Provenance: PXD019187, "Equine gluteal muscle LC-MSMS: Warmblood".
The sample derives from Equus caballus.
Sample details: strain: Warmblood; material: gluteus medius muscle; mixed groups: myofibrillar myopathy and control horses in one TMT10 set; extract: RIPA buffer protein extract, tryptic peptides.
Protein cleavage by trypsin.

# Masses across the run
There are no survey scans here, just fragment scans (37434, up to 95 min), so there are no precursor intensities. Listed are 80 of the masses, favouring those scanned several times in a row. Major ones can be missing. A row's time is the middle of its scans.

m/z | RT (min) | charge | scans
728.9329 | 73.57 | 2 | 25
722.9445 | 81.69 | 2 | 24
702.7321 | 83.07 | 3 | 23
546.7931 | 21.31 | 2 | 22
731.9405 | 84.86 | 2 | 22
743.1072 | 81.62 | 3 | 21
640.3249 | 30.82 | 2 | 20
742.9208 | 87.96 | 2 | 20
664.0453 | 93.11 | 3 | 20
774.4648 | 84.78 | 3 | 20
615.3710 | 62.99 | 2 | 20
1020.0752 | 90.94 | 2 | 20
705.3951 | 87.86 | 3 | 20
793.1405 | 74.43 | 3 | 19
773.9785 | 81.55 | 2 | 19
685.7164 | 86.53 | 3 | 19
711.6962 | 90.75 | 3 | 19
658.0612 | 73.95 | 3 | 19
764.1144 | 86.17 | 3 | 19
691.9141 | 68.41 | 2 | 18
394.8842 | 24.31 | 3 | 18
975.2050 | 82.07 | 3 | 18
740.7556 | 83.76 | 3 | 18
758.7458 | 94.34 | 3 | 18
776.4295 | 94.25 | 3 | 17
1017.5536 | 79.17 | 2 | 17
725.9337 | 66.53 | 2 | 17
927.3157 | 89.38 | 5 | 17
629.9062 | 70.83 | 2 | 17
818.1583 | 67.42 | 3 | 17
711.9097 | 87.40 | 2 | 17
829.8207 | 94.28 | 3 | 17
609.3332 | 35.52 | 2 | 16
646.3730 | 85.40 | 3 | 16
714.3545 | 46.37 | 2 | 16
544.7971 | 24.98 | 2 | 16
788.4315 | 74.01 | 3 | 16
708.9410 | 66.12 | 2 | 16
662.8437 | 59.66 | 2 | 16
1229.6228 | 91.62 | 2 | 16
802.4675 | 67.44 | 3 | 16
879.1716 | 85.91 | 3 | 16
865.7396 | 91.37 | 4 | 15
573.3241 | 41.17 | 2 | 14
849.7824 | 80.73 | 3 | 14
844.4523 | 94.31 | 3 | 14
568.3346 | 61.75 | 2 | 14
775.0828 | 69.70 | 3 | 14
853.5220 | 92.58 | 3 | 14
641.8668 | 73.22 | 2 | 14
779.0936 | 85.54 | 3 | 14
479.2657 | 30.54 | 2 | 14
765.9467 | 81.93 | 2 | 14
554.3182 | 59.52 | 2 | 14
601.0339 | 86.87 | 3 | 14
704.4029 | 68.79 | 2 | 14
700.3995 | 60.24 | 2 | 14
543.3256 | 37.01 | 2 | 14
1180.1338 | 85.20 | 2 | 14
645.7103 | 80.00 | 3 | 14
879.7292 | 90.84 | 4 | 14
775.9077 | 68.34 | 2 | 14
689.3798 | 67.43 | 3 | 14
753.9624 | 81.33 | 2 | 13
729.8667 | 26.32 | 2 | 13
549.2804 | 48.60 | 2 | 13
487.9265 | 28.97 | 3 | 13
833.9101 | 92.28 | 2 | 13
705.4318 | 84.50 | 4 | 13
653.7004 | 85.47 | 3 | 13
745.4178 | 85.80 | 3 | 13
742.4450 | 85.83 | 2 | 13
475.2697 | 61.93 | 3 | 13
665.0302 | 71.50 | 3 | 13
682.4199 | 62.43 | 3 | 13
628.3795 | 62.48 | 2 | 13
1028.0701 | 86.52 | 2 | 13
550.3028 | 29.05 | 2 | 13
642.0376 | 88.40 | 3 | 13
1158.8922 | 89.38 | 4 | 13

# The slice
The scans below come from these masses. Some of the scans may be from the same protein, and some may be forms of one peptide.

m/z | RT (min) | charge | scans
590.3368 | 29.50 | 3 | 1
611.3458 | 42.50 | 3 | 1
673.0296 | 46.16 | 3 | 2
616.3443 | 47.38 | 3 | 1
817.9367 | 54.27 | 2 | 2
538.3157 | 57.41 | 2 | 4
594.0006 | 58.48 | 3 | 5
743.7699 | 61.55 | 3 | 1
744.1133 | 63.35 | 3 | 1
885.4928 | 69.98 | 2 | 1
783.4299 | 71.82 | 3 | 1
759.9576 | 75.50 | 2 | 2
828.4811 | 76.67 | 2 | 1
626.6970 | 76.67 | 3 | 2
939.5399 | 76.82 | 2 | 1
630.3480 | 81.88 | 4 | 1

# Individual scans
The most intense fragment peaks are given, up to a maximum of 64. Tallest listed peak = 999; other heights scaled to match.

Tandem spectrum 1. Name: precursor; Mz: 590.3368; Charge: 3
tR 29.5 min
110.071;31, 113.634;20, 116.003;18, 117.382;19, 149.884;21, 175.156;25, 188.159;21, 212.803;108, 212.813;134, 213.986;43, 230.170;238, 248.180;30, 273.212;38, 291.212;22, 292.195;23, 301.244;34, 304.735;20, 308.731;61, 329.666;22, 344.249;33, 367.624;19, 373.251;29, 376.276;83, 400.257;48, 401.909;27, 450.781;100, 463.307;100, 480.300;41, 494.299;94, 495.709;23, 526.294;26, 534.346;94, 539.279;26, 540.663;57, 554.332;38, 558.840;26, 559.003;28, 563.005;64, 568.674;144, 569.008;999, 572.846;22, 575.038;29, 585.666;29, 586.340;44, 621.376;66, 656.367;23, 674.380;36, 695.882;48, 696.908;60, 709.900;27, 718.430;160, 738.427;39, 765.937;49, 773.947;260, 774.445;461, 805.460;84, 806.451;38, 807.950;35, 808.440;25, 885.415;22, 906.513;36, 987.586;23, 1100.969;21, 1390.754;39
Fragment annotation:
ion	m/z
y1	376.276
y2	463.307
y3	534.346
y4	621.376
y5	718.430
y6	805.460
y7	906.513
y9^2	696.908
b5^2	526.294
b5-64	987.586
p-64^3	569.008
tag ion	230.170
y6 13C	806.451
Likeliest peptide: [+229.1629]-M[+15.9949]K[+229.1629]ETSPSASK[+229.1629] (very high, 99%)

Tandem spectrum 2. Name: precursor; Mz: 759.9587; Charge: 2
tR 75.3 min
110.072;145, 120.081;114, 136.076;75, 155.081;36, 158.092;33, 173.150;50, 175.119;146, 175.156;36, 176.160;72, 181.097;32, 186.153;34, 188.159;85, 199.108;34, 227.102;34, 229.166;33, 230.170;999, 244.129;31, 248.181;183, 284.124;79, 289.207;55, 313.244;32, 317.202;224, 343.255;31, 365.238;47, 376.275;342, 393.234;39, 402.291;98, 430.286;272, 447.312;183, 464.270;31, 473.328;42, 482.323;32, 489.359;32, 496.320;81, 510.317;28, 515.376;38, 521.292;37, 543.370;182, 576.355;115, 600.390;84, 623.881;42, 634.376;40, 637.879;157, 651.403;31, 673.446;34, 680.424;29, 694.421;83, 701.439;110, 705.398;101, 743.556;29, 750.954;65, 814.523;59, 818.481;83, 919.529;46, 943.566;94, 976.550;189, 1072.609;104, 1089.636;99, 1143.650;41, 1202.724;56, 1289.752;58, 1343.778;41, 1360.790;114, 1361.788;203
Fragment annotation:
ion	m/z
y1	376.275
y2	447.312
y3	576.355
y4	705.398
y5	818.481
y6	919.529
y7	976.550
y8	1089.636
y9	1202.724
b1	317.202
b2	430.286
b3	543.370
b4	600.390
b5	701.439
b6	814.523
b7	943.566
b8	1072.609
b9	1143.650
a1	289.207
a2	402.291
a3	515.376
a5	673.446
p-18^2	750.954
tag ion	230.170
Likeliest peptide: [+229.1629]-SLLGTLEEAK[+229.1629] (very high, 99%)

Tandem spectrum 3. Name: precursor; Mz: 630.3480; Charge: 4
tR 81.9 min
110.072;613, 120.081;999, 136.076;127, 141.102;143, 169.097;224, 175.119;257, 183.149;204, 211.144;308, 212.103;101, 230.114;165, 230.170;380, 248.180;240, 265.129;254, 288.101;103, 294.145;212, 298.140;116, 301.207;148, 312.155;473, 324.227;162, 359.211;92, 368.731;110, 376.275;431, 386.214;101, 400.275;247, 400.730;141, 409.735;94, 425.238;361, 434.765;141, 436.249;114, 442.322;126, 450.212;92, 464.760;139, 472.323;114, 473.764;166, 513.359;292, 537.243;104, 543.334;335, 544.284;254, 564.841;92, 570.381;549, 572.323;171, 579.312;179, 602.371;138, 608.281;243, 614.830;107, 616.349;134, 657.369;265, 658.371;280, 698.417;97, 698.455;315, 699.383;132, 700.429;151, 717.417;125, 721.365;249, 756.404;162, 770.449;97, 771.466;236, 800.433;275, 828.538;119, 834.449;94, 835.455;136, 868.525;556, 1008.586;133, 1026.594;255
Fragment annotation:
ion	m/z
y1	175.119
y4	472.323
y6	700.429
y7	771.466
y8	868.525
y8^2	434.765
y10	1026.594
b1	301.207
b2	400.275
b3	513.359
b4	570.381
b5	717.417
y10-18	1008.586
int(TAG-18)	212.103
int(TAG)	230.114
int(PAE)	298.140
immonium F	120.081
tag ion	230.170
Likeliest peptide: [+229.1629]-AVIGM[+15.9949]TAGATGAFVGTPAEVALIR (high, 90%)

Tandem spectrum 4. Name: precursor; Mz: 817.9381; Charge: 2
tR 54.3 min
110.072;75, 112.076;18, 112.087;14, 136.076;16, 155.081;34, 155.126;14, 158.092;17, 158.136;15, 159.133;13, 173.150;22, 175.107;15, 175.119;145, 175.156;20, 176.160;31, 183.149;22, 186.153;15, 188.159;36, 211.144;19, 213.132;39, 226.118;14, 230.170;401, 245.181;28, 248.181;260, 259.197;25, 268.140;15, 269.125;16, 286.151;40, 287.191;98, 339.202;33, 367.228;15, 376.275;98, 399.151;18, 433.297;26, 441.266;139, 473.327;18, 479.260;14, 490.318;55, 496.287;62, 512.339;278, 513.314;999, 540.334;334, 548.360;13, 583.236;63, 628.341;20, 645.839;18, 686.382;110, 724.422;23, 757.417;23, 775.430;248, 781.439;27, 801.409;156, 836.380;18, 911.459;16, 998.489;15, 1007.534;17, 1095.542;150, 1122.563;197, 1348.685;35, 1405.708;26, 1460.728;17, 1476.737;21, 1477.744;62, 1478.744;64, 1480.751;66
Fragment annotation:
ion	m/z
y1	175.119
y4	513.314
y5	628.341
y8	911.459
y9	998.489
y10	1095.542
y13	1348.685
b1	287.191
b3	441.266
b4	540.334
b6	724.422
b7	781.439
b9	1007.534
b10	1122.563
y1-17	158.092
y2-17	286.151
y4-17	496.287
a1	259.197
a4	512.339
int(PG)	155.081
int(PL-28)	183.149
int(PL)	211.144
int(PLQ)	339.202
int(GPED)	399.151
int(PSGPED)	583.236
immonium R-17	112.087
tag ion	230.170
Likeliest peptide: [+229.1629]-GPGVPSGPEDPLQR (very high, 99%)

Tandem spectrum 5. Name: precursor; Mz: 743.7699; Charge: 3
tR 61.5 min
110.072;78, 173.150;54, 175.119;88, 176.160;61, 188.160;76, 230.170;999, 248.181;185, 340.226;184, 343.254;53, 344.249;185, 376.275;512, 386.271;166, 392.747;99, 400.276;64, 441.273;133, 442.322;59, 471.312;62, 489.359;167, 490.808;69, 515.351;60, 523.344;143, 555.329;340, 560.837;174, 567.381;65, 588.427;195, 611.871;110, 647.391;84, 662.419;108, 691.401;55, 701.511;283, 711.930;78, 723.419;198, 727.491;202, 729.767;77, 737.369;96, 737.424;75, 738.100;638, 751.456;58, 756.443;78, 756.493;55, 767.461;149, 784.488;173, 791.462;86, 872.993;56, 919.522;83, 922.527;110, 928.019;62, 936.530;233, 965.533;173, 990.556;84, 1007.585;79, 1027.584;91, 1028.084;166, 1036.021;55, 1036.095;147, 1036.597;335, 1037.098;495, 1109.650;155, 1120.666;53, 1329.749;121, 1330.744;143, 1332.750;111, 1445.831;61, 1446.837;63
Fragment annotation:
ion	m/z
y1	376.275
y3^2	340.226
y6	1007.585
y7	1120.666
y7^2	560.837
y10	1445.831
y10^2	723.419
y13^2	872.993
y14^2	922.527
b1	386.271
b5	784.488
b5^2	392.747
b6^2	441.273
b7^2	490.808
b8	1109.650
b8^2	555.329
b9^2	611.871
b10^2	647.391
y2-17	515.351
y3-17	662.419
y4-17	791.462
y5-17	919.522
y6-17	990.556
b3-17	567.381
b5-17	767.461
a5	756.493
p-17^3	738.100
tag ion	230.170
y10 13C	1446.837
Likeliest peptide: [+229.1629]-RVVAEPVELAQEFRK[+229.1629] (very high, 99%)

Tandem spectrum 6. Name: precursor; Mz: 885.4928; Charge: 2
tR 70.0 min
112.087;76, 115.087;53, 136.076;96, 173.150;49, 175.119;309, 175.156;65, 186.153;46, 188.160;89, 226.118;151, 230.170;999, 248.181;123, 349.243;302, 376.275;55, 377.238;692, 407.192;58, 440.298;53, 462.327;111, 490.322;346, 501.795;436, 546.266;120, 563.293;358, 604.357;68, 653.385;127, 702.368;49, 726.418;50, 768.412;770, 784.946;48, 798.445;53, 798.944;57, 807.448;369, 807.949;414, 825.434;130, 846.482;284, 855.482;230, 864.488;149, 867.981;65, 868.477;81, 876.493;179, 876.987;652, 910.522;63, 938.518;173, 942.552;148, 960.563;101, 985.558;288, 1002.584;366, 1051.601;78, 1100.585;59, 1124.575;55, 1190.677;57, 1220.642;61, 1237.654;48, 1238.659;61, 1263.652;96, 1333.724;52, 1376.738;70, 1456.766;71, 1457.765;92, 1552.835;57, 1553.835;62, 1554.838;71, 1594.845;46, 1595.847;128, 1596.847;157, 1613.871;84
Fragment annotation:
ion	m/z
y1	175.119
y4	563.293
y8	1002.584
y8^2	501.795
b1	377.238
b2	490.322
b3	653.385
b4	768.412
b5	825.434
b6	938.518
b7	1051.601
b8^2	604.357
b11^2	798.445
y4-17	546.266
y5-17	702.368
y8-17	985.558
y9-17	1100.585
y10-17	1263.652
y11-17	1376.738
b8-17	1190.677
a1	349.243
a2	462.327
a6	910.522
p-18^2	876.493
p-17^2	876.987
int(PQ)	226.118
int(GLIR)	440.298
immonium R-17	112.087
immonium Y	136.076
tag ion	230.170
b11^2 13C	798.944
Likeliest peptide: [+229.1629]-FIYDGLIRPQYR (very high, 99%)

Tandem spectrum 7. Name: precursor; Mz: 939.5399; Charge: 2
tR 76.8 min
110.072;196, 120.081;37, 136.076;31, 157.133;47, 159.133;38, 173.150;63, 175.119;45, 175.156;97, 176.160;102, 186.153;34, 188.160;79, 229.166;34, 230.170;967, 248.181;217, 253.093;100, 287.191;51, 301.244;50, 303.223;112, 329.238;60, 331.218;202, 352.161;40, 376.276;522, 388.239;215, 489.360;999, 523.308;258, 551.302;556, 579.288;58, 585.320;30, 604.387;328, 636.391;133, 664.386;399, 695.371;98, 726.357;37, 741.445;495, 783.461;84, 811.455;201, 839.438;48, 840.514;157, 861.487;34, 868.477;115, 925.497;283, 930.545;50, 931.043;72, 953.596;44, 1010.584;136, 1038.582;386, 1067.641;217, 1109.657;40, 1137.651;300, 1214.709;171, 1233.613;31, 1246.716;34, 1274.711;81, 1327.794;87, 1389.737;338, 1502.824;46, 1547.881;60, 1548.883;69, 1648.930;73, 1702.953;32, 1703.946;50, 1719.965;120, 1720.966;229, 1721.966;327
Fragment annotation:
ion	m/z
y1	376.276
y2	489.360
y3	604.387
y4	741.445
y5	840.514
y6	953.596
y8	1067.641
y9	1214.709
y10	1327.794
y12	1547.881
b1	331.218
b2	388.239
b3	551.302
b4	664.386
b5	811.455
b6	868.477
b7	925.497
b8	1038.582
b9	1137.651
b10	1274.711
b11	1389.737
b11^2	695.371
b12	1502.824
a1	303.223
a3	523.308
a4	636.391
a5	783.461
a8	1010.584
a9	1109.657
a10	1246.716
p-18^2	930.545
p-17^2	931.043
int(HD)	253.093
int(VHD)	352.161
immonium H	110.072
immonium F	120.081
immonium Y	136.076
tag ion	230.170
y12 13C	1548.883
Likeliest peptide: [+229.1629]-TGYLFGGLVHDIK[+229.1629] (very high, 99%)

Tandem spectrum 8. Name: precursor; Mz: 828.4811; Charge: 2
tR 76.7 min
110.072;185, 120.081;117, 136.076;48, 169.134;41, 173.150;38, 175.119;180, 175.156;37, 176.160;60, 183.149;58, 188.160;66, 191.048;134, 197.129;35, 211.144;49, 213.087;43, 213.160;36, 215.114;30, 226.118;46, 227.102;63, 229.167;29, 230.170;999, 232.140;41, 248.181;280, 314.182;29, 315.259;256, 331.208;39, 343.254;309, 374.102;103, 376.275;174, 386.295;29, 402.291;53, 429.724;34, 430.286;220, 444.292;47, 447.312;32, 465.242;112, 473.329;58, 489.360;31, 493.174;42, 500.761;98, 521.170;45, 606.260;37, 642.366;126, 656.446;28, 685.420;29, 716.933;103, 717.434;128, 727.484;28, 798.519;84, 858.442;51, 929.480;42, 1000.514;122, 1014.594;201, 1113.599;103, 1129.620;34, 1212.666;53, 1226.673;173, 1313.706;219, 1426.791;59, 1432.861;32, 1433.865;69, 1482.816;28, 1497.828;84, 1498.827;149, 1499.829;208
Fragment annotation:
ion	m/z
y1	175.119
y2	232.140
y3	331.208
y4	444.292
y6	656.446
y7	727.484
y8	798.519
y10	1014.594
y11	1129.620
y12	1226.673
y13	1313.706
b1	343.254
b2	430.286
b4	642.366
b6	858.442
b7	929.480
b8	1000.514
b9	1113.599
b10	1212.666
y2-17	215.114
y3-17	314.182
a1	315.259
a2	402.291
tag ion	230.170
Likeliest peptide: [+229.1629]-ISPDSEAALVLVGR (very high, 99%)

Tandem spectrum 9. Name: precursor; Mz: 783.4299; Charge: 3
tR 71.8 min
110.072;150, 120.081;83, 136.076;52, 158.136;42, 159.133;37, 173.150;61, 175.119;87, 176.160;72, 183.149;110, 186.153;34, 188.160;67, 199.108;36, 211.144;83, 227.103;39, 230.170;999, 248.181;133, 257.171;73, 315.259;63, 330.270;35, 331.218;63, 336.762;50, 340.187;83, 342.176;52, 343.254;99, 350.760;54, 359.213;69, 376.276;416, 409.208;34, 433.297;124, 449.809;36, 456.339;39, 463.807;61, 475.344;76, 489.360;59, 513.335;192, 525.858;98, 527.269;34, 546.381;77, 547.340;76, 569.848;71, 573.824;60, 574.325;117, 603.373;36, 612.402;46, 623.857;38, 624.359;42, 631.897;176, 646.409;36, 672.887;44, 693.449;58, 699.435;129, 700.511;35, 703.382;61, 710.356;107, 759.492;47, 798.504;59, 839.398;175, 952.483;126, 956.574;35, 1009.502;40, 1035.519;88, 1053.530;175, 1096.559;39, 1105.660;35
Fragment annotation:
ion	m/z
y1	376.276
y2	513.335
y2^2	257.171
y3	612.402
y4	699.435
y5	798.504
y7	956.574
b1	331.218
b4	710.356
b5	839.398
b6	952.483
b7	1053.530
b7-18	1035.519
int(PIE)	340.187
immonium H	110.072
immonium Y	136.076
tag ion	230.170
Likeliest peptide: [+229.1629]-TYTDELTPIESAVSVHK[+229.1629] (very high, 99%)

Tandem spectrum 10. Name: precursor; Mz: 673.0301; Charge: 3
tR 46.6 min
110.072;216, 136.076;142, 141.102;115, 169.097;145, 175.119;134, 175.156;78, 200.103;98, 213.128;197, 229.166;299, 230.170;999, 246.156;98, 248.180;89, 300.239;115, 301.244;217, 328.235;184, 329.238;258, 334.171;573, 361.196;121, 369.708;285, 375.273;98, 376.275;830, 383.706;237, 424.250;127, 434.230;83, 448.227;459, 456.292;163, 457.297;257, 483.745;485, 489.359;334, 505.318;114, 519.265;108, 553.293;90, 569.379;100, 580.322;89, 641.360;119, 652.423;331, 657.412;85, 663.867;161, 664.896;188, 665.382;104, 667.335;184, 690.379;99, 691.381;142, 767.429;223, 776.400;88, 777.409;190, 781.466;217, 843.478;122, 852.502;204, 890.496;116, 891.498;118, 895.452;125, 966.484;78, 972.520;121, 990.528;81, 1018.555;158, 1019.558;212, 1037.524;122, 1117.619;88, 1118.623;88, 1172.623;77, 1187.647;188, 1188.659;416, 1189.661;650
Fragment annotation:
ion	m/z
y1	376.275
y2	489.359
y3	652.423
y4	781.466
y5	852.502
b2	424.250
b3	553.293
b4	667.335
b4^2	334.171
b5^2	383.706
b6	895.452
b6^2	448.227
b7	966.484
b7^2	483.745
b8	1037.524
b8^2	519.265
immonium H	110.072
immonium Y	136.076
tag ion	230.170
Likeliest peptide: [+229.1629]-GHENVEAAQAEYIK[+229.1629] (very high, 99%)

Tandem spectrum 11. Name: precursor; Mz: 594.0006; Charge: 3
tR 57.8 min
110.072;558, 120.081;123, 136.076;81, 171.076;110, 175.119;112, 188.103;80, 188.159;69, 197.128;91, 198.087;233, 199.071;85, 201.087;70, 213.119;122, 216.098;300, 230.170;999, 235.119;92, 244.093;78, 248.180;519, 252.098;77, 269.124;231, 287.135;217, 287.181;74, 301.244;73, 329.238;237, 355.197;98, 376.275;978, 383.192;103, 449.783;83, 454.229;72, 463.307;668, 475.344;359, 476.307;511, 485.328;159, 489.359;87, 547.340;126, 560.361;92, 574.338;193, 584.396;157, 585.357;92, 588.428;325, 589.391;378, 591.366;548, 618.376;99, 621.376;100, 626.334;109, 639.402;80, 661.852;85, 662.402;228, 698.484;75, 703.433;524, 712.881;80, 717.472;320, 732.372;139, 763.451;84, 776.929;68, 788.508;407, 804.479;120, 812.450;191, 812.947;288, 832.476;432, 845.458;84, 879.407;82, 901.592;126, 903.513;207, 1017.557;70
Fragment annotation:
ion	m/z
y1	376.275
y2	463.307
y3	591.366
y4	662.402
y5	763.451
b1	329.238
b2	476.307
b3	589.391
b4	703.433
b5	832.476
b6	903.513
b7	1017.557
y3-17	574.338
y3-18^2	287.181
a1	301.244
a5	804.479
int(ANT-18)	269.124
int(ANT)	287.135
immonium F	120.081
tag ion	230.170
Likeliest peptide: [+229.1629]-VFLNEANTAQSK[+229.1629] (very high, 99%)

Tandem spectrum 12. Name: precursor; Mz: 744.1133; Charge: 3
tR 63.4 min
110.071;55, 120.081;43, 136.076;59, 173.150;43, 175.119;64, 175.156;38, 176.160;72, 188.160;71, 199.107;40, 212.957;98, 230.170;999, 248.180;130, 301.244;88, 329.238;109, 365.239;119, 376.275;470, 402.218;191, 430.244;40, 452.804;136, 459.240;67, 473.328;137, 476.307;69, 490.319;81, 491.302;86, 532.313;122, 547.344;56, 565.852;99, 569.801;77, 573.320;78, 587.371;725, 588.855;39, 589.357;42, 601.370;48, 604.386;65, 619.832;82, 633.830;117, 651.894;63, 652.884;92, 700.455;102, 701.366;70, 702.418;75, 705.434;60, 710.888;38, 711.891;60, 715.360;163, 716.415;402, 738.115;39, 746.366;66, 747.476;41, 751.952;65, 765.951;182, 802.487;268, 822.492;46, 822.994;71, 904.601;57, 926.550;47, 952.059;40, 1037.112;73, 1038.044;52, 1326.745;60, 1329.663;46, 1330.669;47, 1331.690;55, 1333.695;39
Fragment annotation:
ion	m/z
y1	376.275
y2	490.319
y3	587.371
y4	700.455
y10	1326.745
b1	329.238
b2	476.307
b3	547.344
b4	904.601
b4^2	452.804
b6^2	565.852
b7^2	601.370
b8^2	651.894
b9^2	716.415
b10^2	765.951
b11^2	822.492
a1	301.244
p-18^3	738.115
immonium F	120.081
tag ion	230.170
b11^2 13C	822.994
Likeliest peptide: [+229.1629]-VFAK[+229.1629]PEATEVIPNK[+229.1629] (very high, 99%)

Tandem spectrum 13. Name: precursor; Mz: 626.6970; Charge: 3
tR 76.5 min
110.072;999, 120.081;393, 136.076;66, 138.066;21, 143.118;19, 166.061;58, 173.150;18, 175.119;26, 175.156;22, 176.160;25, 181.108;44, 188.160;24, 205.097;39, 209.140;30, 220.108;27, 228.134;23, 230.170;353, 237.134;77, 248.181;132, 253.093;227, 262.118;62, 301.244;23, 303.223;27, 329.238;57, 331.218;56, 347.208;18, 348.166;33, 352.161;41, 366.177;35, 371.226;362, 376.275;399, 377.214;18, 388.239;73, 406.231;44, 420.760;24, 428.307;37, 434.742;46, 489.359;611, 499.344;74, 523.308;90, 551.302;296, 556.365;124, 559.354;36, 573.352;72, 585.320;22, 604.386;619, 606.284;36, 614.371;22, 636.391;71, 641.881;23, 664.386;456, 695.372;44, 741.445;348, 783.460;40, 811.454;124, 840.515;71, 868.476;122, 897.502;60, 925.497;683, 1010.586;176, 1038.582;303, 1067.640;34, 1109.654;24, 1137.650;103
The same neutral mass as scan 7, at another charge and at about the same time. Shared peaks include that scan's b9, b11^2, y1, y2, y3, y4, y5 and y8.
Fragment annotation:
ion	m/z
y1	376.275
y2	489.359
y3	604.386
y4	741.445
y4^2	371.226
y5	840.515
y5^2	420.760
y8	1067.640
b1	331.218
b2	388.239
b3	551.302
b4	664.386
b5	811.454
b6	868.476
b7	925.497
b8	1038.582
b9	1137.650
b11^2	695.372
a1	303.223
a3	523.308
a4	636.391
a5	783.460
a7	897.502
a8	1010.586
a9	1109.654
int(FG)	205.097
int(VH-28)	209.140
int(GGL)	228.134
int(VH)	237.134
int(HD)	253.093
int(FGG)	262.118
int(VHD)	352.161
int(HDI)	366.177
immonium H	110.072
immonium F	120.081
immonium Y	136.076
tag ion	230.170
Likeliest peptide: [+229.1629]-TGYLFGGLVHDIK[+229.1629] (very high, 99%)

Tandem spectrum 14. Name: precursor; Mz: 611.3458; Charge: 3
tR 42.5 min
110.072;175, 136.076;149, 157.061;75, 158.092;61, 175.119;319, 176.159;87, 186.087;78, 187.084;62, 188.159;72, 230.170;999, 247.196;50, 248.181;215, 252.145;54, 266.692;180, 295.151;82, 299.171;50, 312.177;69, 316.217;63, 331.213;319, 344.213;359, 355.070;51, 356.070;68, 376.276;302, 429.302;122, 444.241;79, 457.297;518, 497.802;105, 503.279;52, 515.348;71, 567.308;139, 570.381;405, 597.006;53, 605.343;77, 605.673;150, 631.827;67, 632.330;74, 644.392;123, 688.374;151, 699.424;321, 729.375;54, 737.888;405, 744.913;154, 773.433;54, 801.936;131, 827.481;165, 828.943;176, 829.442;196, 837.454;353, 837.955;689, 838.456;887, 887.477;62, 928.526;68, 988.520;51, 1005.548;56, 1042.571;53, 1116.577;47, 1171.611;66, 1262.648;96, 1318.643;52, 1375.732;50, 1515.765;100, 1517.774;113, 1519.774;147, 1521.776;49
Fragment annotation:
ion	m/z
y1	376.276
y2^2	266.692
y3^2	331.213
y6	1005.548
y6^2	503.279
y7^2	567.308
y8	1262.648
y8^2	631.827
y9	1375.732
y9^2	688.374
y10^2	744.913
b1	344.213
b2	457.297
b3	570.381
b4	699.424
b5	827.481
b6	928.526
b7	1042.571
b8	1171.611
y2-17	515.348
y3-17	644.392
y4-17	773.433
y5-17	887.477
y5-17^2	444.241
y6-17	988.520
y7-17	1116.577
a1	316.217
a2	429.302
p-18^3	605.343
p-17^3	605.673
tag ion	230.170
y8^2 13C	632.330
Likeliest peptide: [+229.1629]-NLIEQTNEERK[+229.1629] (very high, 99%)

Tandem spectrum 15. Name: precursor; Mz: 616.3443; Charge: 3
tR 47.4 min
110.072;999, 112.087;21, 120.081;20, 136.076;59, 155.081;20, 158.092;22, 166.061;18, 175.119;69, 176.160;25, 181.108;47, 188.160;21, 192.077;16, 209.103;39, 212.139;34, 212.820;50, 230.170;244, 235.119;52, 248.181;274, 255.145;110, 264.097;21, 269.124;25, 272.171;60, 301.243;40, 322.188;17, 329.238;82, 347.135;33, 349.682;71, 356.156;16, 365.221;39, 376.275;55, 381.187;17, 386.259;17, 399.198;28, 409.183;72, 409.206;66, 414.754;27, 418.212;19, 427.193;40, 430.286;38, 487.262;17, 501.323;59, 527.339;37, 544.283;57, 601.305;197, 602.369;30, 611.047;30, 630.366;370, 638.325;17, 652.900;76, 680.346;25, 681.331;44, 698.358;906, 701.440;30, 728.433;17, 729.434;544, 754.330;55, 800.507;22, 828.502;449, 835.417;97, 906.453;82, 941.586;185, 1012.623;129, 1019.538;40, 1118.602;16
Fragment annotation:
ion	m/z
y1	175.119
y2	272.171
y5	487.262
y6	544.283
y7	601.305
y8	698.358
y8^2	349.682
y9	835.417
y9^2	418.212
y10	906.453
y11	1019.538
y12	1118.602
b1	329.238
b2	430.286
b3	501.323
b4	630.366
b5	729.434
b6	828.502
b7	941.586
b8	1012.623
y1-17	158.092
y2-17	255.145
y8-18	680.346
y8-17	681.331
y9-18^2	409.206
a1	301.243
a4	602.369
a5	701.440
a6	800.507
int(PG)	155.081
int(AH-28)	181.108
int(AH)	209.103
int(HP)	235.119
int(PGGG)	269.124
int(LAH)	322.188
int(PGGGS)	356.156
int(PGGGSA)	427.193
immonium H	110.072
immonium R-17	112.087
tag ion	230.170
Likeliest peptide: [+229.1629]-VTAEVVLAHPGGGSAPR (very high, 99%)

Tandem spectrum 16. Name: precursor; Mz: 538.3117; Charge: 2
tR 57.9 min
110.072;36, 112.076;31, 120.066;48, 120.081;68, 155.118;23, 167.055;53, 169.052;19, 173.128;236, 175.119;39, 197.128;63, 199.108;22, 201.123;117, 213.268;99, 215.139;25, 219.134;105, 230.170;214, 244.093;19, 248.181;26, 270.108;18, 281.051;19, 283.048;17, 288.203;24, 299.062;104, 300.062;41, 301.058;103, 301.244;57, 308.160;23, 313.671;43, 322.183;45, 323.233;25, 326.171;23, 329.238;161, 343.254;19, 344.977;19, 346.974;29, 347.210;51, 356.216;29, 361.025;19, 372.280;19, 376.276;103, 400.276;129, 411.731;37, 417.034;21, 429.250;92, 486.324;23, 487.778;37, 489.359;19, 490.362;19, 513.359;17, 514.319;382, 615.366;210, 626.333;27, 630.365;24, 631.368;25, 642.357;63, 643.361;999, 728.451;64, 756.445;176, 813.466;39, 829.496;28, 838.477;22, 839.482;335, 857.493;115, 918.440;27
Fragment annotation:
ion	m/z
y1	120.066
y2	219.134
b1	329.238
b2	400.276
b3	514.319
b4	643.361
b5	756.445
b6	857.493
y2-18	201.123
b4-17	626.333
b6-18	839.482
a1	301.244
a2	372.280
a3	486.324
a4	615.366
a5	728.451
a6	829.496
int(IT-18)	197.128
int(IT)	215.139
int(NE)	244.093
tag ion	230.170
Likeliest peptide: [+229.1629]-VANEITVT (very high, 99%)

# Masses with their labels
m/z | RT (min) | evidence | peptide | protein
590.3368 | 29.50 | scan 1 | [+229.1629]-M[+15.9949]K[+229.1629]ETSPSASK[+229.1629] | CHCHD3
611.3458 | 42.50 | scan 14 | [+229.1629]-NLIEQTNEERK[+229.1629] | CLU
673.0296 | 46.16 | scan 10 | [+229.1629]-GHENVEAAQAEYIK[+229.1629] | PCCB
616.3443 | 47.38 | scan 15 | [+229.1629]-VTAEVVLAHPGGGSAPR | RPN1
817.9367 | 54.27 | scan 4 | [+229.1629]-GPGVPSGPEDPLQR | SLC4A1
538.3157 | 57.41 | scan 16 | [+229.1629]-VANEITVT | LUM
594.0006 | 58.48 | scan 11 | [+229.1629]-VFLNEANTAQSK[+229.1629] | SLC4A1
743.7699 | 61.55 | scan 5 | [+229.1629]-RVVAEPVELAQEFRK[+229.1629] | NDUFS3
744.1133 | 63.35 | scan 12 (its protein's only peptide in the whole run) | [+229.1629]-VFAK[+229.1629]PEATEVIPNK[+229.1629] | BCAM (rests on one peptide)
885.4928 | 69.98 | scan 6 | [+229.1629]-FIYDGLIRPQYR | SLC4A1
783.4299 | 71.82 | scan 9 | [+229.1629]-TYTDELTPIESAVSVHK[+229.1629] | NDUFS3
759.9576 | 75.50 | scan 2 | [+229.1629]-SLLGTLEEAK[+229.1629] | CLU
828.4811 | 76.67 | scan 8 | [+229.1629]-ISPDSEAALVLVGR | SLC4A1
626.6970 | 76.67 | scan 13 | [+229.1629]-TGYLFGGLVHDIK[+229.1629] | SLC4A1
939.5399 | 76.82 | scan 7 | [+229.1629]-TGYLFGGLVHDIK[+229.1629] | SLC4A1
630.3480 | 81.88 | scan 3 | [+229.1629]-AVIGM[+15.9949]TAGATGAFVGTPAEVALIR | SLC25A11

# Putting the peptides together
- Scans 2 and 14: 2 peptides of Clusterin (CLU, Q29482). These scans cover residues 57-77 of its 449 residues.
- Scans 4, 6, 7, 8, 11 and 13: 5 peptides of Anion exchange protein (SLC4A1, Q2Z1P9). These scans cover residues 155-166, 236-249, 310-321 and 384-410 of its 934 residues.
- Scans 5 and 9: 2 peptides of NADH dehydrogenase [ubiquinone] iron-sulfur protein 3, mitochondrial (NDUFS3, A0A5F5PRK6). These scans cover residues 245-261 and 318-332 of its 364 residues.